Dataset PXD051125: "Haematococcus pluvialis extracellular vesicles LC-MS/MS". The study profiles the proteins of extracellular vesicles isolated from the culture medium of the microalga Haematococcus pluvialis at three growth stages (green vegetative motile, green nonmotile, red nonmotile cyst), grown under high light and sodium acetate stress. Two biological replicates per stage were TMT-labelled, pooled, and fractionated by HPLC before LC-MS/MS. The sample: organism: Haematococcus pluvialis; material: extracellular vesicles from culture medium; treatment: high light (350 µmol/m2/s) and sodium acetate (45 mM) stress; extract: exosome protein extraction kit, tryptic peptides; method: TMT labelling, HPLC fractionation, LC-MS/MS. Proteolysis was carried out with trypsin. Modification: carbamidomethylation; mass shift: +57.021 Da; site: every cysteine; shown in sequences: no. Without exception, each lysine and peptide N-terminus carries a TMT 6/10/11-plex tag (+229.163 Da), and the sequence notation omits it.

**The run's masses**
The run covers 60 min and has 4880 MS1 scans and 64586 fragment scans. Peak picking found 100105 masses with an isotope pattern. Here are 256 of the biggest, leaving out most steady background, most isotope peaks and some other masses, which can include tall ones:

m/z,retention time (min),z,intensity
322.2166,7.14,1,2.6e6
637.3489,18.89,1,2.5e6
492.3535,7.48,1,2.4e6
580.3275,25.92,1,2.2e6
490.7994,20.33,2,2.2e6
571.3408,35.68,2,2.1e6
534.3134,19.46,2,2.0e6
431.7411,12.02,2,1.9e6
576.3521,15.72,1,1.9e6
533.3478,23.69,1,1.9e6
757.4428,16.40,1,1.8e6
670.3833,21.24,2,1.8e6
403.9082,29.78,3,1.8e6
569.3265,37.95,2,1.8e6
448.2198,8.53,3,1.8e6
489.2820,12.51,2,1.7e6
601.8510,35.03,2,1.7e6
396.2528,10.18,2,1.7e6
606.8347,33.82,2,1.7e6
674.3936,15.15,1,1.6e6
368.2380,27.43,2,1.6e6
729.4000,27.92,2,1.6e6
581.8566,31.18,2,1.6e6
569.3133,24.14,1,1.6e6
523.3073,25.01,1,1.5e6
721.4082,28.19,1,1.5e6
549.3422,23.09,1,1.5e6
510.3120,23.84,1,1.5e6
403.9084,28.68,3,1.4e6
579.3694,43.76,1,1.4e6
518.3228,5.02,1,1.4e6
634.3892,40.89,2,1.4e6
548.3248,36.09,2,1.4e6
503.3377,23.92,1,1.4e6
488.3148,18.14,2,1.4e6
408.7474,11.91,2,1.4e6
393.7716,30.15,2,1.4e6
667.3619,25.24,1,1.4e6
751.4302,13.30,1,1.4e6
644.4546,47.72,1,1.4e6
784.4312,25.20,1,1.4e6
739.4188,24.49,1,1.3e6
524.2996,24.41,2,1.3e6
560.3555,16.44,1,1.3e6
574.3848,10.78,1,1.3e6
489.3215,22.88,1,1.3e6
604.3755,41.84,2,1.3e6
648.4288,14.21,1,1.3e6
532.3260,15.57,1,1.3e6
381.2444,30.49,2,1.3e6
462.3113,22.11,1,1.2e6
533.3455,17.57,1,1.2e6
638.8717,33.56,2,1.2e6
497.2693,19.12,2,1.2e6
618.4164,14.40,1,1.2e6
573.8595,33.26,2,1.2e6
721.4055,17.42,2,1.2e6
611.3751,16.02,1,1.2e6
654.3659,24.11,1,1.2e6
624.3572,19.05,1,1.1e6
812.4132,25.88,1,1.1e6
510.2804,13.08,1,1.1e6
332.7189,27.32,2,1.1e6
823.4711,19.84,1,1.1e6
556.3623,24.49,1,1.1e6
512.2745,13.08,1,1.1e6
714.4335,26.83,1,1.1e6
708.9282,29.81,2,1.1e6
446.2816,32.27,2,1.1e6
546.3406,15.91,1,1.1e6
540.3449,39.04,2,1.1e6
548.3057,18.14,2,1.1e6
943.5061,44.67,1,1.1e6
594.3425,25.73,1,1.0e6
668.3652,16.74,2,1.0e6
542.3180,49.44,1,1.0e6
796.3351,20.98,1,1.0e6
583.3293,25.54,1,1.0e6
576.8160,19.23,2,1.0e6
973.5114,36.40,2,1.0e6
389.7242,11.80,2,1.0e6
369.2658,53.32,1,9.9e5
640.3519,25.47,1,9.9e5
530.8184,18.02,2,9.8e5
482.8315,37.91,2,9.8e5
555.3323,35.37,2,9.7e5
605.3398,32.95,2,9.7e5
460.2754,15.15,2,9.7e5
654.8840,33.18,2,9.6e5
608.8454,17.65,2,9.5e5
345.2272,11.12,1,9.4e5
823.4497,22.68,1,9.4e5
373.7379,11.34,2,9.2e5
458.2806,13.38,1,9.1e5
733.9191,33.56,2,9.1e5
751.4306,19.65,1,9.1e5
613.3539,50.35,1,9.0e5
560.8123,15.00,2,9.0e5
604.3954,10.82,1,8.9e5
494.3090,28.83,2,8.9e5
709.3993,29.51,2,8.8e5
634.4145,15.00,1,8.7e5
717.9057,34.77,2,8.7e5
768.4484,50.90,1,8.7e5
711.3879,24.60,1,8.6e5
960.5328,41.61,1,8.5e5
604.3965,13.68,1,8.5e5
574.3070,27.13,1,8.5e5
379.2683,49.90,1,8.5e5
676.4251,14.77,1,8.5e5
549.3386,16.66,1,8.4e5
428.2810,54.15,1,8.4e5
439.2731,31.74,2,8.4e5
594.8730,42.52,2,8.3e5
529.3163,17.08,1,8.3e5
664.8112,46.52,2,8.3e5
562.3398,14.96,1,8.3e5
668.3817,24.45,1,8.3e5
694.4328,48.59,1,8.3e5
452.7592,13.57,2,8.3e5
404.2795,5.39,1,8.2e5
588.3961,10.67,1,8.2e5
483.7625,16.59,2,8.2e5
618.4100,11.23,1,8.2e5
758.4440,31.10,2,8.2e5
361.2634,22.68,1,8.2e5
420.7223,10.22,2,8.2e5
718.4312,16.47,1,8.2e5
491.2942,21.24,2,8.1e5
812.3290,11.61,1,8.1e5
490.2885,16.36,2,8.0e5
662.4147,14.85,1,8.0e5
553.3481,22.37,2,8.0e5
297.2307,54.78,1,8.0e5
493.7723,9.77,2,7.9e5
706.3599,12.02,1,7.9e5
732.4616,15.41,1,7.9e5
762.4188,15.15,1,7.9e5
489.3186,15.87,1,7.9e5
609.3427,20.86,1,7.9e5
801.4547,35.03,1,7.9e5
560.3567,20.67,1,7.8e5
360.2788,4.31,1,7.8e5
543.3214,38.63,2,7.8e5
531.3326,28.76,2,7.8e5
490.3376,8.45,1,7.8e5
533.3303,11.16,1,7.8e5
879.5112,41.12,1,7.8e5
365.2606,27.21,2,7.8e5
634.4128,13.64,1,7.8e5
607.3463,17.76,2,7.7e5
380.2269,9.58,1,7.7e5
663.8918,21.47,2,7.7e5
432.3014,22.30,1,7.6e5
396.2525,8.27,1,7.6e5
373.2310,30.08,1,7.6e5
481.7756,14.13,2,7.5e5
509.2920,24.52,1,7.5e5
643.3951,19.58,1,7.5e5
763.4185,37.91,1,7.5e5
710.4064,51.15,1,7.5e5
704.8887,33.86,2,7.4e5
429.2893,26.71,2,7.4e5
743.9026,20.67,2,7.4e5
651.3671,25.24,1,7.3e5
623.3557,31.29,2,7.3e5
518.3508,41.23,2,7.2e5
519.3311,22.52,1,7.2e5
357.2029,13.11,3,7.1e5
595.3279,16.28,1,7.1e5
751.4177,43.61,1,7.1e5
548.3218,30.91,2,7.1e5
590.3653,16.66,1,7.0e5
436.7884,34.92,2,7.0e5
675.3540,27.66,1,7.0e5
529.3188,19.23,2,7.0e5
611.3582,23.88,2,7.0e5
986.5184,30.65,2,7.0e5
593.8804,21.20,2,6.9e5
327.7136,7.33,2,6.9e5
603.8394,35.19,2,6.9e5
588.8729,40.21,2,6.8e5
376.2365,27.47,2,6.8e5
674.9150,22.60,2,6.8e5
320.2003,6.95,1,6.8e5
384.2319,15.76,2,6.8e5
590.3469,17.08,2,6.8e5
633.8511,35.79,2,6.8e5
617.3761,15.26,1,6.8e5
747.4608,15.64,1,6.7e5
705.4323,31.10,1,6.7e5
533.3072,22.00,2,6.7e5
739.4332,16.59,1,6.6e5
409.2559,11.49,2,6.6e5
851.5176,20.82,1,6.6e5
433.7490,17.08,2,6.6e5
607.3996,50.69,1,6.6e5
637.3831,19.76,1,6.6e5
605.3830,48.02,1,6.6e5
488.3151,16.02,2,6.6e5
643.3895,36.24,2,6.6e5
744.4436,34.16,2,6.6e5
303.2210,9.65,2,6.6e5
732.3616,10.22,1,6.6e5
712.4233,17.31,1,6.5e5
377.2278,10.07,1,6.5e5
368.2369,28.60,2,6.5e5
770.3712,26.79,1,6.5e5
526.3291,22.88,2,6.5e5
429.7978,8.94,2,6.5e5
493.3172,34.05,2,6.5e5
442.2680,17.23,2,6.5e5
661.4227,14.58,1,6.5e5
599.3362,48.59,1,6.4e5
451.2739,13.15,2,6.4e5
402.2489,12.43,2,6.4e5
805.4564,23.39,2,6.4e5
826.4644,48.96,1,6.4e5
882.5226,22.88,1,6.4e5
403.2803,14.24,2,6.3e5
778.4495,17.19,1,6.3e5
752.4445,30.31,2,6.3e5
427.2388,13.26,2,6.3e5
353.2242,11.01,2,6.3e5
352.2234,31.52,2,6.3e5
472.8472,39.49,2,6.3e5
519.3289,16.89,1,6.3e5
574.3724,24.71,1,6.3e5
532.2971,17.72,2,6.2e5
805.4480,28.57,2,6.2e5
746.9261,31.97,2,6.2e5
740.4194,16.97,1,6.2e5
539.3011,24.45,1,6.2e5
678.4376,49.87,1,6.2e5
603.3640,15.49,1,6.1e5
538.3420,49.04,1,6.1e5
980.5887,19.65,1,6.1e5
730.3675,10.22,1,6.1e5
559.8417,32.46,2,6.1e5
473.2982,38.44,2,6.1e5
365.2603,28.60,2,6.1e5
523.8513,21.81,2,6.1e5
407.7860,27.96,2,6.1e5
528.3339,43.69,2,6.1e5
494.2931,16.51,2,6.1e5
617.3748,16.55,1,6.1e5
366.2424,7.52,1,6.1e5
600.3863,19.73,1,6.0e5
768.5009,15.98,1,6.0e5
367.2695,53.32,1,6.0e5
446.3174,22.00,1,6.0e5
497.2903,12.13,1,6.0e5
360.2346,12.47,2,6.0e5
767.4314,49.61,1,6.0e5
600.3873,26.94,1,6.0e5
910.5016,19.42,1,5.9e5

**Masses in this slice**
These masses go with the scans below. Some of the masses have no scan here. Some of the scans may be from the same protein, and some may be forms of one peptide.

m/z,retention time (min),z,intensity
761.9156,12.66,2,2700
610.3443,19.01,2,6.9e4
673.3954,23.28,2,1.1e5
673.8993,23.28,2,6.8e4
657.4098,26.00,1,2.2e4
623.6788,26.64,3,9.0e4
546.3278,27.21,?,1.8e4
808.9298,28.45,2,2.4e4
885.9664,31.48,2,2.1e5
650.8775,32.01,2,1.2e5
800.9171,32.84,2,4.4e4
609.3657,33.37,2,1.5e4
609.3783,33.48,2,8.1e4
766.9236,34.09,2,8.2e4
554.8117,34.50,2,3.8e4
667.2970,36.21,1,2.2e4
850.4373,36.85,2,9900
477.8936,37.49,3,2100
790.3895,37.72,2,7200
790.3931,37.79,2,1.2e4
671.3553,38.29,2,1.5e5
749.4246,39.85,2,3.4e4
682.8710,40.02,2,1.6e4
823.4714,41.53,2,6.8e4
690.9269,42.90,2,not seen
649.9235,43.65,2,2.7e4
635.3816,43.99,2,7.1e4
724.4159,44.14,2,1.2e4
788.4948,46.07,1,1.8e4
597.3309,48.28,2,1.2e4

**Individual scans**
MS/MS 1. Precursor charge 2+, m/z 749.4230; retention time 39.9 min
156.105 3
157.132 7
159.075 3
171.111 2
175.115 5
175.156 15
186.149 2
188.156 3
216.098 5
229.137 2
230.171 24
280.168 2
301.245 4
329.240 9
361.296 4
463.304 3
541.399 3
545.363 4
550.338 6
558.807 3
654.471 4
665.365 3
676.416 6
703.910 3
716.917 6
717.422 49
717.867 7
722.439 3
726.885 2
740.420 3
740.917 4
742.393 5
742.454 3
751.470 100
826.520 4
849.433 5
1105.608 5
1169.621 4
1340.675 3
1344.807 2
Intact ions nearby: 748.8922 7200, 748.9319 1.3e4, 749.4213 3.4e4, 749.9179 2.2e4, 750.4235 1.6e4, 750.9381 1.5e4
Best hit: VPFM[+15.9949]IDSSK (prob. 0.90)
Protein: methionine synthase (HaLaN_14731, A0A699ZGR5, Haematococcus lacustris)
Explained peaks: 717.422 is precursor-CH4SO++, 230.171 is cleaved tag, 329.240 is b1+, 550.338 is y3+, 1105.608 is y8-CH4SO+, 301.245 is a1+, 740.917 is precursor-NH3++, 545.363 is a3+, 1169.621 is y8+, 665.365 is y4+, 740.420 is precursor-H2O++, 463.304 is y2+

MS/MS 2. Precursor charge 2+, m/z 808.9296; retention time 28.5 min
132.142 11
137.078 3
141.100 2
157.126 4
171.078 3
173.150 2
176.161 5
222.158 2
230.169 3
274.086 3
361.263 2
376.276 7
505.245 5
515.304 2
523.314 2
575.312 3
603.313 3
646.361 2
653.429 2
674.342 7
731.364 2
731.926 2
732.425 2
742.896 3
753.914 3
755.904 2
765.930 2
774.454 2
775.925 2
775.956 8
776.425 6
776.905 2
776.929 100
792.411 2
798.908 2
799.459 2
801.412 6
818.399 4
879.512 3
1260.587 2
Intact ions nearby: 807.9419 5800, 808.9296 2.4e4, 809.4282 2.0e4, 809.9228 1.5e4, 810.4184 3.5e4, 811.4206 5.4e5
Best hit: CNVAGSM[+15.9949]LYK (prob. 0.90)
Protein: methionine synthase (HaLaN_14731, A0A699ZGR5, Haematococcus lacustris)
Explained peaks: 776.929 is precursor-CH4SO++, 376.276 is y1+, 674.342 is b4+, 818.399 is b6+, 603.313 is b3+, 575.312 is a3+, 230.169 is cleaved tag, 879.512 is y6-CH4SO+, 799.459 is y4+, 731.364 is b5+

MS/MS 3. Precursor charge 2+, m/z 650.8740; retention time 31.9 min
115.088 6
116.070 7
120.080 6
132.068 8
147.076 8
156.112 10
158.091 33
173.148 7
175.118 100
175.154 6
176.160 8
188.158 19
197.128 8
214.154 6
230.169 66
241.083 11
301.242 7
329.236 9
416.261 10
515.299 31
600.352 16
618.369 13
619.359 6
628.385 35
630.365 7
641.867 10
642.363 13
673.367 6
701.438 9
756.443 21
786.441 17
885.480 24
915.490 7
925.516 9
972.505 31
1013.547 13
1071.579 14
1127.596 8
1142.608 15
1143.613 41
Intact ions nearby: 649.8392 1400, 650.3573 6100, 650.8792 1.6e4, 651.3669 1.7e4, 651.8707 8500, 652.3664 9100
Best hit: VGELQEQLR (prob. 0.99)
Protein: ATP-dependent RNA helicase Ski2/MTR4 C-terminal domain-containing protein (HaLaN_27658, A0A6A0A9H3, Haematococcus lacustris)
Explained peaks: 175.118 is y1+, 230.169 is cleaved tag, 628.385 is b4+, 158.091 is y1-NH3+, 972.505 is y8+, 515.299 is b3+, 885.480 is b6+, 756.443 is b5+, 786.441 is y6+, 1013.547 is b7+, 642.363 is precursor-NH3++, 641.867 is precursor-H2O++, 416.261 is y3+, 329.236 is b1+, 301.242 is a1+, 915.490 is y7+, 673.367 is y5+

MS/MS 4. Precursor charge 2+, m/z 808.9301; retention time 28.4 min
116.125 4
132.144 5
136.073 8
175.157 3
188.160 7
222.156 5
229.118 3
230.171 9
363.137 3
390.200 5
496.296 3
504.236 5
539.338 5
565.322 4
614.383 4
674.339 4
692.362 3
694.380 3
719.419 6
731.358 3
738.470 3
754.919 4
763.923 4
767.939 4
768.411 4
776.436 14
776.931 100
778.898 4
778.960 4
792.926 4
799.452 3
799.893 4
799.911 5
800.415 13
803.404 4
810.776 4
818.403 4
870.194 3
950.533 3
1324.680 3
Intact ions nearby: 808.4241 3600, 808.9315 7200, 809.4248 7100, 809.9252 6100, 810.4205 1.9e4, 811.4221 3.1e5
Same precursor as scan 2 and at about the same time. Shared peaks include scan 2's b4+, b5+, b6+ and y4+.
Best hit: CNVAGSM[+15.9949]LYK (prob. 0.99)
Protein: methionine synthase (HaLaN_14731, A0A699ZGR5, Haematococcus lacustris)
Explained peaks: 800.415 is precursor-NH3++, 136.073 is immonium Y, 504.236 is b2+, 390.200 is b1+, 539.338 is y2+, 799.911 is precursor-H2O++, 674.339 is b4+, 818.403 is b6+, 799.452 is y4+, 731.358 is b5+

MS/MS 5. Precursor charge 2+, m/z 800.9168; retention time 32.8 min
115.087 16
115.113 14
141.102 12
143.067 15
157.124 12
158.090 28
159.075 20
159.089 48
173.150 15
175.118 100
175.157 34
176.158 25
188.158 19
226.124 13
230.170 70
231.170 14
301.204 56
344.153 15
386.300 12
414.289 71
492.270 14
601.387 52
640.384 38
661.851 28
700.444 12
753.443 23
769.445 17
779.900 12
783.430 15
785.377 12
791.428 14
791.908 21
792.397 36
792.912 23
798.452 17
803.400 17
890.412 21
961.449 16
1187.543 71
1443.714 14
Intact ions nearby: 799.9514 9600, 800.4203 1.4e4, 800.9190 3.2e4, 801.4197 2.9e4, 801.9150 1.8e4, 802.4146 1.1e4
Best hit: ALPEASGQAWGER (prob. 0.99)
Protein: Uncharacterized protein (HaLaN_00599, A0A699YDY8, Haematococcus lacustris)
Explained peaks: 175.118 is y1+, 1187.543 is y11+, 414.289 is b2+, 230.170 is cleaved tag, 301.204 is b1+, 159.089 is immonium W, 640.384 is b4+, 792.397 is precursor-NH3++, 158.090 is y1-NH3+, 890.412 is y8+, 791.908 is precursor-H2O++, 159.075 is AS internal, 798.452 is b6+, 961.449 is y9+, 344.153 is y3-NH3+, 785.377 is y7-H2O+, 386.300 is a2+

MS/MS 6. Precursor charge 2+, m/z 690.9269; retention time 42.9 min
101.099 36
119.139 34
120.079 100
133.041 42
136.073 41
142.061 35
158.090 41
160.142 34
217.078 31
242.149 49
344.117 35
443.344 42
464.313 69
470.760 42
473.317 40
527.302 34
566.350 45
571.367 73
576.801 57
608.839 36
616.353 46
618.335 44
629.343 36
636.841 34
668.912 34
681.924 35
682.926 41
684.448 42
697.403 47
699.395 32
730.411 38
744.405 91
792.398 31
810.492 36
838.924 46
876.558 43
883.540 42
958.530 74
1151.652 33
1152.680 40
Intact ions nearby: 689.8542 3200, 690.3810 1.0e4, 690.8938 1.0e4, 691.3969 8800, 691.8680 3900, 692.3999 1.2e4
Best hit: unassigned

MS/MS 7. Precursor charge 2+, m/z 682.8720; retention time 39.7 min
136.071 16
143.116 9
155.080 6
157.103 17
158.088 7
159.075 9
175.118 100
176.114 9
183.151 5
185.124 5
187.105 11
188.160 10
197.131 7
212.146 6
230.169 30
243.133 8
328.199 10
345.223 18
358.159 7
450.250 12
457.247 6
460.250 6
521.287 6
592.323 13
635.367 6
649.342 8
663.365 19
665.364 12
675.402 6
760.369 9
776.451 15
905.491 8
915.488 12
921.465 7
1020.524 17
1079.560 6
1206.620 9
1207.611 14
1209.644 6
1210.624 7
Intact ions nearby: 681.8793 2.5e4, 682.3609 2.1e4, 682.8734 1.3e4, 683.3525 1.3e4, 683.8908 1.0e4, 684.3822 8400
Best hit: GYAAALEDAVR (prob. 0.99)
Protein: T-complex protein 1 subunit gamma (HaLaN_26232, A0A6A0A5S1, Haematococcus lacustris)
Explained peaks: 175.118 is y1+, 230.169 is cleaved tag, 663.365 is b5+, 345.223 is y3+, 1020.524 is b8+, 776.451 is b6+, 592.323 is b4+, 450.250 is b2+, 915.488 is y9+, 328.199 is y3-NH3+, 905.491 is b7+, 243.133 is LE internal, 358.159 is LED internal, 521.287 is b3+, 460.250 is y4+, 635.367 is a5+

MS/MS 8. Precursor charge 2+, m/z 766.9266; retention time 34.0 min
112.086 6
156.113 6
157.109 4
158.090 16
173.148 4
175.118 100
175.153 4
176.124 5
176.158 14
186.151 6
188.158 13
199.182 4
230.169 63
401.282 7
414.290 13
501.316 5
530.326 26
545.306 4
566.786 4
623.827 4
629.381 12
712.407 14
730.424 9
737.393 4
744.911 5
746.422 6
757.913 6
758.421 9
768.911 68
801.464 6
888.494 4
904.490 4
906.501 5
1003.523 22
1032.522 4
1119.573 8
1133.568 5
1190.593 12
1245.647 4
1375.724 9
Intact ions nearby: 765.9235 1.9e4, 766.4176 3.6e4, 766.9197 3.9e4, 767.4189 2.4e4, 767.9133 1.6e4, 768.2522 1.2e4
Best hit: LASQTASDELLR (prob. 0.99)
Protein: Uncharacterized protein (HaLaN_29962, A0A6A0AEA7, Haematococcus lacustris)
Explained peaks: 175.118 is y1+, 230.169 is cleaved tag, 530.326 is y4+, 1003.523 is b8+, 158.090 is y1-NH3+, 712.407 is b5-H2O+, 414.290 is b2+, 1190.593 is y11+, 629.381 is b4+, 758.421 is precursor-NH3++, 730.424 is b5+, 1119.573 is y10+, 401.282 is y3+, 112.086 is immonium R-NH3, 801.464 is b6+, 757.913 is precursor-H2O++, 501.316 is b3+, 888.494 is b7+, 157.109 is y1-H2O+, 1245.647 is b10+, 1032.522 is y9+

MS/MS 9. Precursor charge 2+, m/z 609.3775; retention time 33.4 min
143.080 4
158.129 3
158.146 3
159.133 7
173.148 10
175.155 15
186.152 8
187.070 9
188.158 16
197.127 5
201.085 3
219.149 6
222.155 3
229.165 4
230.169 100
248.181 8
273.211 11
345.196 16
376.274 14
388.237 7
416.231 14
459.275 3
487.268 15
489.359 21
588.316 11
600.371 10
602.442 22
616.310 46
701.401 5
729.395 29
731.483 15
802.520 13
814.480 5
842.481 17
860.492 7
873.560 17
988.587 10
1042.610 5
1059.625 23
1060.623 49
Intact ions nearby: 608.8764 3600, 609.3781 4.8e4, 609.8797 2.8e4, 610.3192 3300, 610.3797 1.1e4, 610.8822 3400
Best hit: DAAEILK (prob. 0.35); DAAELLK (prob. 0.30); DAAELIK (prob. 0.30)
I/L variants: identical fragment masses.
Protein: Uncharacterized protein (HaLaN_03447, A0A699YGY3, Haematococcus lacustris)
Explained peaks (best match): 230.169 is cleaved tag, 616.310 is b4+, 729.395 is b5+, 602.442 is y3+, 489.359 is y2+, 842.481 is b6+, 873.560 is y6+, 345.196 is b1+, 487.268 is b3+, 731.483 is y4+, 416.231 is b2+, 376.274 is y1+, 802.520 is y5+, 588.316 is a4+, 600.371 is precursor-H2O++, 388.237 is a2+, 814.480 is a6+, 701.401 is a5+, 143.080 is AA internal, 459.275 is a3+, 201.085 is AE internal

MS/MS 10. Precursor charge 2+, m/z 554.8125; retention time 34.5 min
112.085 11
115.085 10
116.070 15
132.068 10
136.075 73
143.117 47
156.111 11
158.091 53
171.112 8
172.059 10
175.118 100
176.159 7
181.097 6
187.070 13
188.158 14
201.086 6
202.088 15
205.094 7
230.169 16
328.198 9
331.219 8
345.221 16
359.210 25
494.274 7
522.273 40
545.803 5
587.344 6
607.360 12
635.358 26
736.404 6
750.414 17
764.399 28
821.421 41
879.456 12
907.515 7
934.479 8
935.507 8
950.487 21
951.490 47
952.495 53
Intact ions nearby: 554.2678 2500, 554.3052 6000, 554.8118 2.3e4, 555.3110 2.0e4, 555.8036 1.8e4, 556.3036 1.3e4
Best hit: EYLEGLR (prob. 0.75)
Protein: Uncharacterized protein (HaLaN_00599, A0A699YDY8, Haematococcus lacustris), if the peptide is right
Explained peaks: 175.118 is y1+, 136.075 is immonium Y, 158.091 is y1-NH3+, 143.117 is GL-CO internal, 821.421 is b5+, 522.273 is b2+, 764.399 is b4+, 635.358 is b3+, 359.210 is b1+, 750.414 is y6+, 345.221 is y3+, 230.169 is cleaved tag, 187.070 is EG internal, 607.360 is a3+, 112.085 is immonium R-NH3, 328.198 is y3-NH3+, 331.219 is a1+, 171.112 is GL internal, 494.274 is a2+, 736.404 is a4+, 587.344 is y5+, 545.803 is precursor-H2O++

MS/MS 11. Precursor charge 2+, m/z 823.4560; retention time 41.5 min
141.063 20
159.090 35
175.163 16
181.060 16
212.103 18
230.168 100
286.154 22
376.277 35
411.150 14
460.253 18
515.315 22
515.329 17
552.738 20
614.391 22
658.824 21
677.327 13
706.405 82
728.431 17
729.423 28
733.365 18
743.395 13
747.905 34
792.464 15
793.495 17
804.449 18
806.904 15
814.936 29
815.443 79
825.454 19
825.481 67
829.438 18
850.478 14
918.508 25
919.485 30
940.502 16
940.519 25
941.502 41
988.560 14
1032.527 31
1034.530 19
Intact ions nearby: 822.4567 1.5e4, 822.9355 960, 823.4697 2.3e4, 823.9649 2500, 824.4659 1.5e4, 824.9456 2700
Best hit: VWVNPDCGLK (prob. 0.98)
Protein: 5-methyltetrahydropteroyltriglutamate--homocysteine S-methyltransferase (HaLaN_20357, A0A699ZJ96, Haematococcus lacustris)
Explained peaks: 230.168 is cleaved tag, 706.405 is y4+, 825.481 is b5+, 159.090 is immonium W, 376.277 is y1+, 1032.527 is y7+, 814.936 is precursor-NH3++, 918.508 is y6+, 515.315 is b2+, 614.391 is b3+, 728.431 is b4+, 940.502 is b6+

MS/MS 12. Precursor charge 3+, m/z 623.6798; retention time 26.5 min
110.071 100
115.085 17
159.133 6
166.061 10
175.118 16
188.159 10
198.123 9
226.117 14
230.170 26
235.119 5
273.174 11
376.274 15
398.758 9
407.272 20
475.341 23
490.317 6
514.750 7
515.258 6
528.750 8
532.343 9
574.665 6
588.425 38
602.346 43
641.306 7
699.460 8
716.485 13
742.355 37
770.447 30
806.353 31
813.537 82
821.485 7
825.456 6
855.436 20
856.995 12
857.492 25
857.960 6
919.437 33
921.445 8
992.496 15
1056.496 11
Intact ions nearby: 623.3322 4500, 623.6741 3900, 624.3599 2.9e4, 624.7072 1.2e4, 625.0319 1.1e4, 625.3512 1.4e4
Best hit: GQM[+15.9949]EDLHPQLVK (prob. 0.99)
Protein: DUF1084 domain-containing protein (HaLaN_31644, A0A6A0AHJ0, Haematococcus lacustris)
Explained peaks: 110.071 is immonium H, 813.537 is y5+, 602.346 is precursor-CH4SO+++, 588.425 is y3+, 742.355 is b5-CH4SO+, 919.437 is b6+, 806.353 is b5+, 230.170 is cleaved tag, 475.341 is y2+, 407.272 is y5++, 855.436 is b6-CH4SO+, 376.274 is y1+, 992.496 is b7-CH4SO+, 226.117 is PQ internal, 716.485 is y4+, 1056.496 is b7+, 398.758 is y5-NH3++, 198.123 is PQ-CO internal, 532.343 is y7++, 699.460 is y4-NH3+, 528.750 is b7++, 641.306 is b9++, 235.119 is HP internal

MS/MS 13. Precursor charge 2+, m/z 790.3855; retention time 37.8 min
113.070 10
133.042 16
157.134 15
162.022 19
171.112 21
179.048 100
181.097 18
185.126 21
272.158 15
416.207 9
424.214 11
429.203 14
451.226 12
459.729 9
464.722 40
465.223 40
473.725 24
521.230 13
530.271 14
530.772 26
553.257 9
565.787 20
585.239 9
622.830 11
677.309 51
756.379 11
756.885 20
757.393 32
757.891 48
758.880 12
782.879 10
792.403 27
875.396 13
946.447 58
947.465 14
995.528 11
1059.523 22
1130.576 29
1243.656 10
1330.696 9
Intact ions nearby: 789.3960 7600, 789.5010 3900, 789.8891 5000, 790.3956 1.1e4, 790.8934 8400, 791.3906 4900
Best hit: DM[+15.9949]ANPTALALSAC (prob. 0.99)
Protein: Isocitrate dehydrogenase [NAD] subunit, mitochondrial (HaLaN_02763, A0A699YEN3, Haematococcus lacustris)
Explained peaks: 179.048 is y1+, 946.447 is b7+, 677.309 is b4+, 1130.576 is b9+, 1059.523 is b8+, 133.042 is immonium C(cam), 272.158 is ALS internal, 521.230 is y5+, 875.396 is b6+, 995.528 is b8-CH4SO+, 1243.656 is b10+, 1330.696 is b11+

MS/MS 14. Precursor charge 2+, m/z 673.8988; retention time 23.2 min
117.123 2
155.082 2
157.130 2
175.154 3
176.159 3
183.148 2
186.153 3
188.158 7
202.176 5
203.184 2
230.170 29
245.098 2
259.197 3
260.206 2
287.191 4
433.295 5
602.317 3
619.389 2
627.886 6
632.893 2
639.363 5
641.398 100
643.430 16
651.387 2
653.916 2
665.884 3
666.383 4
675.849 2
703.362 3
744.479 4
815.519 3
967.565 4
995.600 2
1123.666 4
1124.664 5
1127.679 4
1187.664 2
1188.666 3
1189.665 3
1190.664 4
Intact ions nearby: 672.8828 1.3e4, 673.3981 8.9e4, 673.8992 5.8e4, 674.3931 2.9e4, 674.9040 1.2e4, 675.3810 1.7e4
Best hit: GPM[+15.9949]ATPIGK as its M+1 isotope (prob. 0.99)
Protein: Isocitrate dehydrogenase [NAD] subunit, mitochondrial (HaLaN_02763, A0A699YEN3, Haematococcus lacustris)
Explained peaks: 641.398 is precursor-CH4SO++, 230.170 is cleaved tag, 643.430 is y4+, 639.363 is b5-CH4SO+, 433.295 is y2+, 287.191 is b1+, 744.479 is y5+, 703.362 is b5+, 602.317 is b4+, 815.519 is y6+, 259.197 is a1+, 995.600 is y8-CH4SO+

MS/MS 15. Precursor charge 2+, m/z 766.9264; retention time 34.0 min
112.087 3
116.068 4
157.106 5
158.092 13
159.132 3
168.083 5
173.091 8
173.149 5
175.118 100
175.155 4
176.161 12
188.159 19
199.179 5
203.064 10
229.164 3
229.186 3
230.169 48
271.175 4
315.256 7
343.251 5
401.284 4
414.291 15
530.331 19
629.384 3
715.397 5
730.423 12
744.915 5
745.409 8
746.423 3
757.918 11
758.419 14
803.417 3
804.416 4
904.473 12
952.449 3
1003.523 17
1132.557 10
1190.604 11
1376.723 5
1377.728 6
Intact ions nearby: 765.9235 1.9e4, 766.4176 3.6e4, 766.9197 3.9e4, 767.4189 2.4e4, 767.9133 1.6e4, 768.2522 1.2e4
Same precursor as scan 8 and at about the same time. The peaks in common include scan 8's b2+, b4+, b5+, b8+, y1+, y3+, y4+ and y11+.
Best hit: LASQTASDELLR (prob. 0.99)
Protein: Uncharacterized protein (HaLaN_29962, A0A6A0AEA7, Haematococcus lacustris)
Explained peaks: 175.118 is y1+, 230.169 is cleaved tag, 530.331 is y4+, 1003.523 is b8+, 414.291 is b2+, 758.419 is precursor-NH3++, 158.092 is y1-NH3+, 904.473 is y8+, 730.423 is b5+, 757.918 is precursor-H2O++, 1190.604 is y11+, 203.064 is SD internal, 1132.557 is b9+, 173.091 is TA internal, 315.256 is a1+, 343.251 is b1+, 271.175 is y2-NH3+, 401.284 is y3+, 804.416 is y7+ 13C, 803.417 is y7+, 629.384 is b4+, 112.087 is immonium R-NH3

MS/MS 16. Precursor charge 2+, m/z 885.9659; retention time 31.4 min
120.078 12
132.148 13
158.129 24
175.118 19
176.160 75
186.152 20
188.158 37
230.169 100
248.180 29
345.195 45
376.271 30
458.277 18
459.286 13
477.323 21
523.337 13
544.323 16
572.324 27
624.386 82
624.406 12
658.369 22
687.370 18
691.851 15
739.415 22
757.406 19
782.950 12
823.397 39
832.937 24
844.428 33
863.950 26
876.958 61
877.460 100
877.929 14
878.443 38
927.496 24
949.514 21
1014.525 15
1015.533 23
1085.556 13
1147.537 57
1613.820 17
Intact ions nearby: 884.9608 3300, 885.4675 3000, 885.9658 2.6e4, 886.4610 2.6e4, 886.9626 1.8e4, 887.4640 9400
Best hit: DLGGNASTSDFTK (prob. 0.99)
Protein: Isocitrate dehydrogenase [NAD] subunit, mitochondrial (HaLaN_02763, A0A699YEN3, Haematococcus lacustris)
Explained peaks: 230.169 is cleaved tag, 877.460 is precursor-NH3++, 624.386 is y3+, 876.958 is precursor-H2O++, 1147.537 is b10+, 345.195 is b1+, 844.428 is b7+, 376.271 is y1+, 572.324 is b4+, 927.496 is y6+, 739.415 is y4+, 477.323 is y2+, 757.406 is b6+, 458.277 is b2+, 544.323 is a4+, 1014.525 is y7+, 1085.556 is y8+, 120.078 is immonium F

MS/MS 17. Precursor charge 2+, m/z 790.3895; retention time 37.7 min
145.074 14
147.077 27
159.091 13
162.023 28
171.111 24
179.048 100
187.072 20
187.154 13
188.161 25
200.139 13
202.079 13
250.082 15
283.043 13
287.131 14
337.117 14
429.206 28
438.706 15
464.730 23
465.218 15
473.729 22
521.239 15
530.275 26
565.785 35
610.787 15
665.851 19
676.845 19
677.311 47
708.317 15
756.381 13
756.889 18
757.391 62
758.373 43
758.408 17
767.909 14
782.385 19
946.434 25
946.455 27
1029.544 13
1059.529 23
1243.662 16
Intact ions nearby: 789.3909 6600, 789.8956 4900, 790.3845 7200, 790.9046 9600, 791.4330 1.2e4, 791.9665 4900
Same precursor as scan 13 and at about the same time. The peaks in common include that scan's b4+, b7+, b8+, b10+, y1+ and y5+.
Best hit: DM[+15.9949]ANPTALALSAC (prob. 0.99)
Protein: Isocitrate dehydrogenase [NAD] subunit, mitochondrial (HaLaN_02763, A0A699YEN3, Haematococcus lacustris)
Explained peaks: 179.048 is y1+, 677.311 is b4+, 946.455 is b7+, 1059.529 is b8+, 1243.662 is b10+, 521.239 is y5+, 250.082 is y2+, 337.117 is y3+

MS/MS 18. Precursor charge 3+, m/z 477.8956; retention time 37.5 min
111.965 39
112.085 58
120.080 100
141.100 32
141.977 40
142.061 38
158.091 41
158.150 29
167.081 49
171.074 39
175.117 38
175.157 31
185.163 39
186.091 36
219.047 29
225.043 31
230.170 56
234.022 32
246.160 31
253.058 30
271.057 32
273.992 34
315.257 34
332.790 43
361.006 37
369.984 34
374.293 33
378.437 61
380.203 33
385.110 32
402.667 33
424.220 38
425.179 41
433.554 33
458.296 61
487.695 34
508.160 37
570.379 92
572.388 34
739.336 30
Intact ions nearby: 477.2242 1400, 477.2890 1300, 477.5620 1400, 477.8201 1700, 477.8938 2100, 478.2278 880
Best hit: none found

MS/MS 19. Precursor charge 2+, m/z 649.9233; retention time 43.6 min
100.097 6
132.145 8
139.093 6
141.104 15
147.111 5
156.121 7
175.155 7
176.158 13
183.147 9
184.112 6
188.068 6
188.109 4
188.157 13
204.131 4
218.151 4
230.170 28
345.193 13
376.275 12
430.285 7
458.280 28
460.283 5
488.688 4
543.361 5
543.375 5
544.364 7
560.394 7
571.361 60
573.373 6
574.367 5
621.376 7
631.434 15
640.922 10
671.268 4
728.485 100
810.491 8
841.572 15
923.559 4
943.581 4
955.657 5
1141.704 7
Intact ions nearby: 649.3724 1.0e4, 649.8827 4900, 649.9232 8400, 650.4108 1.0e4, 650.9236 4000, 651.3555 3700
Best hit: DLIPAALK (prob. 0.99)
Protein: NTP_transferase domain-containing protein (HaLaN_20927, A0A699ZYE8, Haematococcus lacustris)
Explained peaks: 728.485 is y5+, 571.361 is b3+, 458.280 is b2+, 230.170 is cleaved tag, 841.572 is y6+, 631.434 is y4+, 345.193 is b1+, 376.275 is y1+, 640.922 is precursor-H2O++, 810.491 is b6+, 560.394 is y3+, 430.285 is a2+, 543.375 is a3+

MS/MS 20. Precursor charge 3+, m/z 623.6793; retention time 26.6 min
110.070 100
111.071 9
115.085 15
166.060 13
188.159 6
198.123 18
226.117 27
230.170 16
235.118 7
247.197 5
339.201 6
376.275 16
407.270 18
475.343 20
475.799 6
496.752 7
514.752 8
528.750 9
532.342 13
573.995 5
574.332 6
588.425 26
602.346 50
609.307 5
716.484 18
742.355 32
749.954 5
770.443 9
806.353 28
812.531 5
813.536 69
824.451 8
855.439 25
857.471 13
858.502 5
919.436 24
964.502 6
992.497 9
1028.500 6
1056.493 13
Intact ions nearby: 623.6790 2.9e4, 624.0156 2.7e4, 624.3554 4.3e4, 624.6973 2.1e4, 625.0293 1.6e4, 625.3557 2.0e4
Same precursor as scan 12 and at about the same time. Recurring here: scan 12's b7++, y1+, y2+, y3+, y4+, y5+, y5++ and y7++.
Best hit: GQM[+15.9949]EDLHPQLVK (prob. 0.99)
Protein: DUF1084 domain-containing protein (HaLaN_31644, A0A6A0AHJ0, Haematococcus lacustris)
Explained peaks: 110.070 is immonium H, 813.536 is y5+, 602.346 is precursor-CH4SO+++, 742.355 is b5-CH4SO+, 806.353 is b5+, 226.117 is PQ internal, 588.425 is y3+, 855.439 is b6-CH4SO+, 919.436 is b6+, 475.343 is y2+, 198.123 is PQ-CO internal, 716.484 is y4+, 407.270 is y5++, 230.170 is cleaved tag, 376.275 is y1+, 1056.493 is b7+, 532.342 is y7++, 528.750 is b7++, 992.497 is b7-CH4SO+, 235.118 is HP internal, 475.799 is y6++, 339.201 is PQL internal, 1028.500 is a7+

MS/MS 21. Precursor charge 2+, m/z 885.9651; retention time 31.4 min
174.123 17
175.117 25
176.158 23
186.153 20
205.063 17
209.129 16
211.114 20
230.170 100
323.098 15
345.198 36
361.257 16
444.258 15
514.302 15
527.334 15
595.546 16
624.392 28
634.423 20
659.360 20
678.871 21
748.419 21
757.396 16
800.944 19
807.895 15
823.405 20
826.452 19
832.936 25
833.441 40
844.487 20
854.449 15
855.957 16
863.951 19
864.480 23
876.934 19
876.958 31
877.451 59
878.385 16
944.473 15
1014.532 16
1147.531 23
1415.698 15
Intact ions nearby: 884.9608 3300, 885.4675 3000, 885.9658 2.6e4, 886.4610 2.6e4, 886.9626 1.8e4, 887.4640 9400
Same precursor as scan 16 and at about the same time. Recurring here: that scan's b1+, b6+, y3+ and y7+.
Best hit: DLGGNASTSDFTK (prob. 0.90)
Protein: Isocitrate dehydrogenase [NAD] subunit, mitochondrial (HaLaN_02763, A0A699YEN3, Haematococcus lacustris)
Explained peaks: 230.170 is cleaved tag, 877.451 is precursor-NH3++, 345.198 is b1+, 876.958 is precursor-H2O++, 624.392 is y3+, 826.452 is y5+, 1014.532 is y7+, 757.396 is b6+

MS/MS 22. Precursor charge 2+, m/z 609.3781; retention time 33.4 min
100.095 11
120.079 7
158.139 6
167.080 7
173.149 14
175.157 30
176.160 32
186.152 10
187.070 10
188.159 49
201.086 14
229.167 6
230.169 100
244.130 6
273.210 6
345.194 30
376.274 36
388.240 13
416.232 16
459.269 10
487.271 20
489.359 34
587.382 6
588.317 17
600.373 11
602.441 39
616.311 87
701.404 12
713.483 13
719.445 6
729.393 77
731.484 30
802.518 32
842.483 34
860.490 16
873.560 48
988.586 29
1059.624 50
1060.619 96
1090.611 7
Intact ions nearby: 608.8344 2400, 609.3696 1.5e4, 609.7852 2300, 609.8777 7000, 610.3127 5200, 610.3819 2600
Best hit: DAAEILK (prob. 0.35); DAAELLK (prob. 0.30); DAAELIK (prob. 0.30)
I/L variants: identical fragment masses.
Protein: Uncharacterized protein (HaLaN_03447, A0A699YGY3, Haematococcus lacustris)
Explained peaks (best match): 230.169 is cleaved tag, 616.311 is b4+, 729.393 is b5+, 873.560 is y6+, 602.441 is y3+, 376.274 is y1+, 489.359 is y2+, 842.483 is b6+, 802.518 is y5+, 731.484 is y4+, 345.194 is b1+, 487.271 is b3+, 588.317 is a4+, 416.232 is b2+, 201.086 is AE internal, 388.240 is a2+, 701.404 is a5+, 600.373 is precursor-H2O++, 459.269 is a3+

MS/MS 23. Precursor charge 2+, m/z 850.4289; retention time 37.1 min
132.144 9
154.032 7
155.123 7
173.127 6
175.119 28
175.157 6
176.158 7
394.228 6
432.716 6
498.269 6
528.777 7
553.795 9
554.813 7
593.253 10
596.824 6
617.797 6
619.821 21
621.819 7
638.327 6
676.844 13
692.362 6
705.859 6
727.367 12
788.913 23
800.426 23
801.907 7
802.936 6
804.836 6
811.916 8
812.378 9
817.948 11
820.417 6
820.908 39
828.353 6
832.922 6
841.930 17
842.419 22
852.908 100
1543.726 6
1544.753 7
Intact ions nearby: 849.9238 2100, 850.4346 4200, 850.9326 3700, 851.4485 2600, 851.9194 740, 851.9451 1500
Best hit: unidentified

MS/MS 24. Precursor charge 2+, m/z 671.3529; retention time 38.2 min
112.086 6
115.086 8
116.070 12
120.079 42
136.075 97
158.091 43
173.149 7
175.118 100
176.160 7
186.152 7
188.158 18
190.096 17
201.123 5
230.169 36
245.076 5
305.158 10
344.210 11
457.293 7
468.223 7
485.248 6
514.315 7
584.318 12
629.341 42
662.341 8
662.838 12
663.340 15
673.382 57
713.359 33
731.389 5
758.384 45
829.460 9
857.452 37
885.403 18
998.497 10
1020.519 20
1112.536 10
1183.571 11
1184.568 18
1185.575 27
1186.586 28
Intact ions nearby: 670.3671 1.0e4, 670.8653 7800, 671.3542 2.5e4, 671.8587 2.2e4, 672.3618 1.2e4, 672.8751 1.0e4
Best hit: NLGDEVYFR (prob. 0.99)
Protein: Protoporphyrinogen oxidase (HaLaN_11410, A0A699Z7P3, Haematococcus lacustris)
Explained peaks: 175.118 is y1+, 136.075 is immonium Y, 758.384 is b5+, 158.091 is y1-NH3+, 629.341 is b4+, 120.079 is immonium F, 857.452 is b6+, 230.169 is cleaved tag, 713.359 is y5+, 1020.519 is b7+, 885.403 is y7+, 663.340 is precursor-NH3++ 13C, 662.838 is precursor-NH3++, 584.318 is y4+, 344.210 is b1+, 305.158 is y2-NH3+, 998.497 is y8+, 829.460 is a6+, 662.341 is precursor-H2O++, 457.293 is b2+, 468.223 is y3-NH3+, 514.315 is b3+, 485.248 is y3+, 112.086 is immonium R-NH3, 245.076 is DE internal

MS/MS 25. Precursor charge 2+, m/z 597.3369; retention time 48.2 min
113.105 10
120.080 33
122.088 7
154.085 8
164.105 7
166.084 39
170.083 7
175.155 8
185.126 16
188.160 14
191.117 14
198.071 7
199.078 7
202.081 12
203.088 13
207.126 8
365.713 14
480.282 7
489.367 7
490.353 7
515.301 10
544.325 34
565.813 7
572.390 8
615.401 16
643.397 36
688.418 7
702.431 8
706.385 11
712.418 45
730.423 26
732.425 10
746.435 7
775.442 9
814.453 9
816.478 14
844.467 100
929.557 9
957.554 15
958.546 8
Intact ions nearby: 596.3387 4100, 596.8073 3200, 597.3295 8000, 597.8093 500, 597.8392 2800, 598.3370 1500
Best hit: ISGGVSNIAF (prob. 0.99)
Protein: methionine synthase (HaLaN_14731, A0A699ZGR5, Haematococcus lacustris)
Explained peaks: 844.467 is b7+, 712.418 is b6-H2O+, 166.084 is y1+, 643.397 is b5+, 544.325 is b4+, 120.080 is immonium F, 730.423 is b6+, 615.401 is a5+, 185.126 is IA internal, 957.554 is b8+, 202.081 is SN internal, 929.557 is a8+, 702.431 is a6+

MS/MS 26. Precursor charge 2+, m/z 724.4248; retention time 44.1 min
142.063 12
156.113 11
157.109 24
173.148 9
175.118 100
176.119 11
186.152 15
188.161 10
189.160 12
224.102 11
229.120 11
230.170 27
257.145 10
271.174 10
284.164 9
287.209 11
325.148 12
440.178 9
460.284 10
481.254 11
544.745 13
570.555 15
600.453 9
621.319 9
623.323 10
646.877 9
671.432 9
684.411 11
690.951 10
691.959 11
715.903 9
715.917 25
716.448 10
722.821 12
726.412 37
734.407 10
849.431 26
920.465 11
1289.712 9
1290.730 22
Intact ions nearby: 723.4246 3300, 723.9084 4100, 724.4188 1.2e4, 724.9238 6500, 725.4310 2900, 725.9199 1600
Best hit: YNNLDIVVIR (prob. 0.90)
Protein: Iso_dh domain-containing protein (HaLaN_20492, A0A6A0A1M0, Haematococcus lacustris)
Explained peaks: 175.118 is y1+, 230.170 is cleaved tag, 849.431 is b5+, 715.917 is precursor-NH3++, 157.109 is y1-H2O+, 176.119 is y1+ 13C, 271.174 is y2-NH3+, 734.407 is b4+, 621.319 is b3+

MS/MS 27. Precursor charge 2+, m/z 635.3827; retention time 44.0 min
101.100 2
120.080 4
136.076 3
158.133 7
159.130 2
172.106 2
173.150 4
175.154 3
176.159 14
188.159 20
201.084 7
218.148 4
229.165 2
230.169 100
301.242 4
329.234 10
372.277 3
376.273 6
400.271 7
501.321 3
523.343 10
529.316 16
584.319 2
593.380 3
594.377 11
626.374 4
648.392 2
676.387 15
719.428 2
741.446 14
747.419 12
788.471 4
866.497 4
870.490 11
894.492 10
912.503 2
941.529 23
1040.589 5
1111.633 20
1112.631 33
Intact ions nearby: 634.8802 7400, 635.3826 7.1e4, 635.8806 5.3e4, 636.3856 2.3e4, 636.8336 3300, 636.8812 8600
Best hit: VAEFAFK (prob. 0.99)
Protein: Isocitrate dehydrogenase [NAD] subunit, mitochondrial (HaLaN_02763, A0A699YEN3, Haematococcus lacustris)
Explained peaks: 230.169 is cleaved tag, 941.529 is y6+, 529.316 is b3+, 676.387 is b4+, 741.446 is y4+, 747.419 is b5+, 870.490 is y5+, 594.377 is y3+, 523.343 is y2+, 329.234 is b1+, 894.492 is b6+, 400.271 is b2+, 376.273 is y1+, 301.242 is a1+, 120.080 is immonium F, 626.374 is precursor-H2O++, 866.497 is a6+, 372.277 is a2+, 501.321 is a3+, 648.392 is a4+, 719.428 is a5+

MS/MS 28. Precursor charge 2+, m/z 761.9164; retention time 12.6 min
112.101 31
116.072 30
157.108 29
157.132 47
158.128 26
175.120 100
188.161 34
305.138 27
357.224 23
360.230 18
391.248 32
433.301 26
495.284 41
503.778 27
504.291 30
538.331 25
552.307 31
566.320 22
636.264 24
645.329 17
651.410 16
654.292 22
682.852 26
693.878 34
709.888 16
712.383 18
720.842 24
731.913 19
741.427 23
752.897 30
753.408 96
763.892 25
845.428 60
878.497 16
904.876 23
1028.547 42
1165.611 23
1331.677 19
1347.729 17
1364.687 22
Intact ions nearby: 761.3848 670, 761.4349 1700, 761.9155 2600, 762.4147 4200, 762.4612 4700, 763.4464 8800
Best hit: QHAIAQQNIDR (prob. 0.99)
Protein: Uncharacterized protein (HaLaN_17118, A0A699ZKD7, Haematococcus lacustris)
Explained peaks: 175.120 is y1+, 753.408 is precursor-NH3++, 1028.547 is y9+, 495.284 is b2+, 752.897 is precursor-H2O++, 157.108 is y1-H2O+, 503.778 is b7++, 538.331 is a3+, 1165.611 is y10+, 566.320 is b3+, 1331.677 is b10-NH3+, 645.329 is y5+, 878.497 is b6+

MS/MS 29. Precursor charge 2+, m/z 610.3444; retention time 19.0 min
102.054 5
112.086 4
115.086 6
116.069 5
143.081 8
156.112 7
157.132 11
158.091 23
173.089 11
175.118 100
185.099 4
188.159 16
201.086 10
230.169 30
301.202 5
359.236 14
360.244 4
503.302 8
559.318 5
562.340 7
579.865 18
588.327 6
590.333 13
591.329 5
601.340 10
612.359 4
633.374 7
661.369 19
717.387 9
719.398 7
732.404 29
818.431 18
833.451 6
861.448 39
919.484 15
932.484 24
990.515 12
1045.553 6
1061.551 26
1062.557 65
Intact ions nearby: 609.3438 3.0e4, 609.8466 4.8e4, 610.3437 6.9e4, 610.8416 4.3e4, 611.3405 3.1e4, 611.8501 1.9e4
Best hit: ATTSAAEAIR (prob. 0.99)
Protein: Glycerol-3-phosphate dehydrogenase [NAD(+)] (HaLaN_13893, A0A699ZDA2, Haematococcus lacustris)
Explained peaks: 175.118 is y1+, 861.448 is b7+, 230.169 is cleaved tag, 732.404 is b6+, 932.484 is b8+, 158.091 is y1-NH3+, 661.369 is b5+, 818.431 is y8+, 919.484 is y9+, 359.236 is y3+, 590.333 is b4+, 601.340 is precursor-H2O++, 201.086 is AE internal, 717.387 is y7+, 503.302 is b3+, 143.081 is AA internal, 562.340 is a4+, 633.374 is a5+, 833.451 is a7+, 115.086 is AA-CO internal, 102.054 is immonium E, 301.202 is b1+, 559.318 is y5+, 112.086 is immonium R-NH3

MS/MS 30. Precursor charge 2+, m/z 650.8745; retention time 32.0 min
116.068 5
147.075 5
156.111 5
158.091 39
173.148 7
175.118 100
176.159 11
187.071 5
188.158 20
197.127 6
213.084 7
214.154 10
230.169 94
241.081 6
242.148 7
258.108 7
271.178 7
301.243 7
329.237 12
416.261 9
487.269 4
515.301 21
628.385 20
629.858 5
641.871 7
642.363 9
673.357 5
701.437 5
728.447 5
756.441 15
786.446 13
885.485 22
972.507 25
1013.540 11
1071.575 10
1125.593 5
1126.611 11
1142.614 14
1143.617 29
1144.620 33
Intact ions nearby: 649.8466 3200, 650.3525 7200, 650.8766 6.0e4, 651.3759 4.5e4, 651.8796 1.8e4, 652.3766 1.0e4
Same precursor as scan 3 and at about the same time. Shared peaks include that scan's b5+, b6+, b7+, y1+, y3+, y5+, y6+ and y8+.
Best hit: VGELQEQLR (prob. 0.99)
Protein: ATP-dependent RNA helicase Ski2/MTR4 C-terminal domain-containing protein (HaLaN_27658, A0A6A0A9H3, Haematococcus lacustris)
Explained peaks: 175.118 is y1+, 230.169 is cleaved tag, 158.091 is y1-NH3+, 972.507 is y8+, 885.485 is b6+, 515.301 is b3+, 628.385 is b4+, 756.441 is b5+, 786.446 is y6+, 329.237 is b1+, 1013.540 is b7+, 1126.611 is b8+, 214.154 is LQ-CO internal, 642.363 is precursor-NH3++, 416.261 is y3+, 641.871 is precursor-H2O++, 242.148 is LQ internal, 301.243 is a1+, 258.108 is QE internal, 271.178 is y2-NH3+, 187.071 is GE internal, 673.357 is y5+, 728.447 is a5+

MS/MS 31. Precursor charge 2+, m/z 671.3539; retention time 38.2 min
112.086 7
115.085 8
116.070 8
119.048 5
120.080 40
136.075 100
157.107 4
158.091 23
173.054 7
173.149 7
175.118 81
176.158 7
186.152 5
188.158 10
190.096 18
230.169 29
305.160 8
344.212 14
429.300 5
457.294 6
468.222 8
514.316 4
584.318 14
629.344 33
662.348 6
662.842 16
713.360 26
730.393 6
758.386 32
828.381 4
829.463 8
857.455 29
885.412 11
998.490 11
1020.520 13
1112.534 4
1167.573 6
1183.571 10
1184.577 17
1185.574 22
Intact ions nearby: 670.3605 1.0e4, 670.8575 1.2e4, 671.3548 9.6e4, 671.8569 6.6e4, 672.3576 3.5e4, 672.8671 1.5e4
Same precursor as scan 24 and at about the same time. The peaks in common include that scan's b5+, b6+, b7+, y1+, y4+, y5+, y7+ and y8+.
Best hit: NLGDEVYFR (prob. 0.99)
Protein: Protoporphyrinogen oxidase (HaLaN_11410, A0A699Z7P3, Haematococcus lacustris)
Explained peaks: 136.075 is immonium Y, 175.118 is y1+, 120.080 is immonium F, 629.344 is b4+, 758.386 is b5+, 230.169 is cleaved tag, 857.455 is b6+, 713.360 is y5+, 158.091 is y1-NH3+, 662.842 is precursor-NH3++, 584.318 is y4+, 344.212 is b1+, 1020.520 is b7+, 998.490 is y8+, 885.412 is y7+, 305.160 is y2-NH3+, 468.222 is y3-NH3+, 829.463 is a6+, 173.054 is GD internal, 112.086 is immonium R-NH3, 730.393 is a5+, 662.348 is precursor-H2O++, 1167.573 is b8+, 457.294 is b2+, 429.300 is a2+, 514.316 is b3+, 157.107 is y1-H2O+, 828.381 is y6+

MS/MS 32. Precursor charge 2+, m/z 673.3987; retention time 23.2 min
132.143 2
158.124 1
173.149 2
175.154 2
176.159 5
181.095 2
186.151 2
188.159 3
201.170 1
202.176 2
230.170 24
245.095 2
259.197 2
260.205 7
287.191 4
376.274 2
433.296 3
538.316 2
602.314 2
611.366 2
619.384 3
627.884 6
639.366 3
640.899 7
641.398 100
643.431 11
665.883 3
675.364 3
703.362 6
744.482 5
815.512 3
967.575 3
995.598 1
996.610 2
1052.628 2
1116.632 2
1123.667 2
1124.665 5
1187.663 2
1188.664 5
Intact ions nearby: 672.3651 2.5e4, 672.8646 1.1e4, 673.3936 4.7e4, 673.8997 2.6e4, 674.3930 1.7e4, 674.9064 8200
Best hit: GPM[+15.9949]ATPIGK (prob. 0.99)
Protein: Isocitrate dehydrogenase [NAD] subunit, mitochondrial (HaLaN_02763, A0A699YEN3, Haematococcus lacustris)
Explained peaks: 641.398 is precursor-CH4SO++, 230.170 is cleaved tag, 643.431 is y4+, 703.362 is b5+, 744.482 is y5+, 287.191 is b1+, 639.366 is b5-CH4SO+, 815.512 is y6+, 675.364 is a5+, 433.296 is y2+, 538.316 is b4-CH4SO+, 602.314 is b4+, 259.197 is a1+, 996.610 is y8-CH4SO+ 13C, 376.274 is y1+, 995.598 is y8-CH4SO+

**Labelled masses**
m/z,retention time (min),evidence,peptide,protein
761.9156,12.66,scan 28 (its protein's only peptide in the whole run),QHAIAQQNIDR,Uncharacterized protein (A0A699ZKD7) (rests on one peptide)
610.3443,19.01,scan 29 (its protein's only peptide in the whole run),ATTSAAEAIR,Glycerol-3-phosphate dehydrogenase [NAD(+)] (A0A699ZDA2) (rests on one peptide)
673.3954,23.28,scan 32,GPM[+15.9949]ATPIGK,"Isocitrate dehydrogenase [NAD] subunit, mitochondrial (A0A699YEN3)"
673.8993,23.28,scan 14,GPM[+15.9949]ATPIGK as its M+1 isotope,"Isocitrate dehydrogenase [NAD] subunit, mitochondrial (A0A699YEN3)"
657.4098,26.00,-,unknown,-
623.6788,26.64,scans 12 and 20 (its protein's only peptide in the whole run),GQM[+15.9949]EDLHPQLVK,DUF1084 domain-containing protein (A0A6A0AHJ0) (rests on one peptide)
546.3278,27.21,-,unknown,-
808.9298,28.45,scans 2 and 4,CNVAGSM[+15.9949]LYK,methionine synthase (A0A699ZGR5)
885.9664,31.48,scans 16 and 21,DLGGNASTSDFTK,"Isocitrate dehydrogenase [NAD] subunit, mitochondrial (A0A699YEN3)"
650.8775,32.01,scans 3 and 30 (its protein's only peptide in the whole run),VGELQEQLR,ATP-dependent RNA helicase Ski2/MTR4 C-terminal domain-containing protein (A0A6A0A9H3) (rests on one peptide)
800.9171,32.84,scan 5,ALPEASGQAWGER,Uncharacterized protein (A0A699YDY8)
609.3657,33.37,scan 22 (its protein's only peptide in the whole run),DAAEILK (I or L uncertain),Uncharacterized protein (A0A699YGY3) (rests on one peptide)
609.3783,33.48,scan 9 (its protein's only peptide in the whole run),DAAEILK (I or L uncertain),Uncharacterized protein (A0A699YGY3) (rests on one peptide)
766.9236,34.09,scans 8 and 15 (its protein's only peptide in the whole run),LASQTASDELLR,Uncharacterized protein (A0A6A0AEA7) (rests on one peptide)
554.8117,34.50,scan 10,EYLEGLR (uncertain),"Uncharacterized protein (A0A699YDY8), if the peptide is right"
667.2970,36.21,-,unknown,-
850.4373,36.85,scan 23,unknown,-
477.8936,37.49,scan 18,unknown,-
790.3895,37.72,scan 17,DM[+15.9949]ANPTALALSAC,"Isocitrate dehydrogenase [NAD] subunit, mitochondrial (A0A699YEN3)"
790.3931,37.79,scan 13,DM[+15.9949]ANPTALALSAC,"Isocitrate dehydrogenase [NAD] subunit, mitochondrial (A0A699YEN3)"
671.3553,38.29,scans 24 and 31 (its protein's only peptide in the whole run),NLGDEVYFR,Protoporphyrinogen oxidase (A0A699Z7P3) (rests on one peptide)
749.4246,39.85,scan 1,VPFM[+15.9949]IDSSK,methionine synthase (A0A699ZGR5)
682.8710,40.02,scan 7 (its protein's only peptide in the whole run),GYAAALEDAVR,T-complex protein 1 subunit gamma (A0A6A0A5S1) (rests on one peptide)
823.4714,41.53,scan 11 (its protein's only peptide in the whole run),VWVNPDCGLK,5-methyltetrahydropteroyltriglutamate--homocysteine S-methyltransferase (A0A699ZJ96) (rests on one peptide)
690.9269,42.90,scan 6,unknown,-
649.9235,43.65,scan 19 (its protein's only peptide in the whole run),DLIPAALK,NTP_transferase domain-containing protein (A0A699ZYE8) (rests on one peptide)
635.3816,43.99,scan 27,VAEFAFK,"Isocitrate dehydrogenase [NAD] subunit, mitochondrial (A0A699YEN3)"
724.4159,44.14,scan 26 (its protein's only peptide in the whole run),YNNLDIVVIR,Iso_dh domain-containing protein (A0A6A0A1M0) (rests on one peptide)
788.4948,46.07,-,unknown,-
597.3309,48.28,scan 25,ISGGVSNIAF,methionine synthase (A0A699ZGR5)

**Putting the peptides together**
- Scans 1, 2, 4 and 25: 3 peptides of methionine synthase (HaLaN_14731, A0A699ZGR5, Haematococcus lacustris). These scans cover residues 78-86, 208-217 and 724-733 of its 1515 residues.
- Scans 13, 14, 16, 17, 21, 27 and 32: 4 peptides of Isocitrate dehydrogenase [NAD] subunit, mitochondrial (HaLaN_02763, A0A699YEN3, Haematococcus lacustris). These scans cover residues 101-109, 173-179, 294-306 and 338-350 of its 357 residues.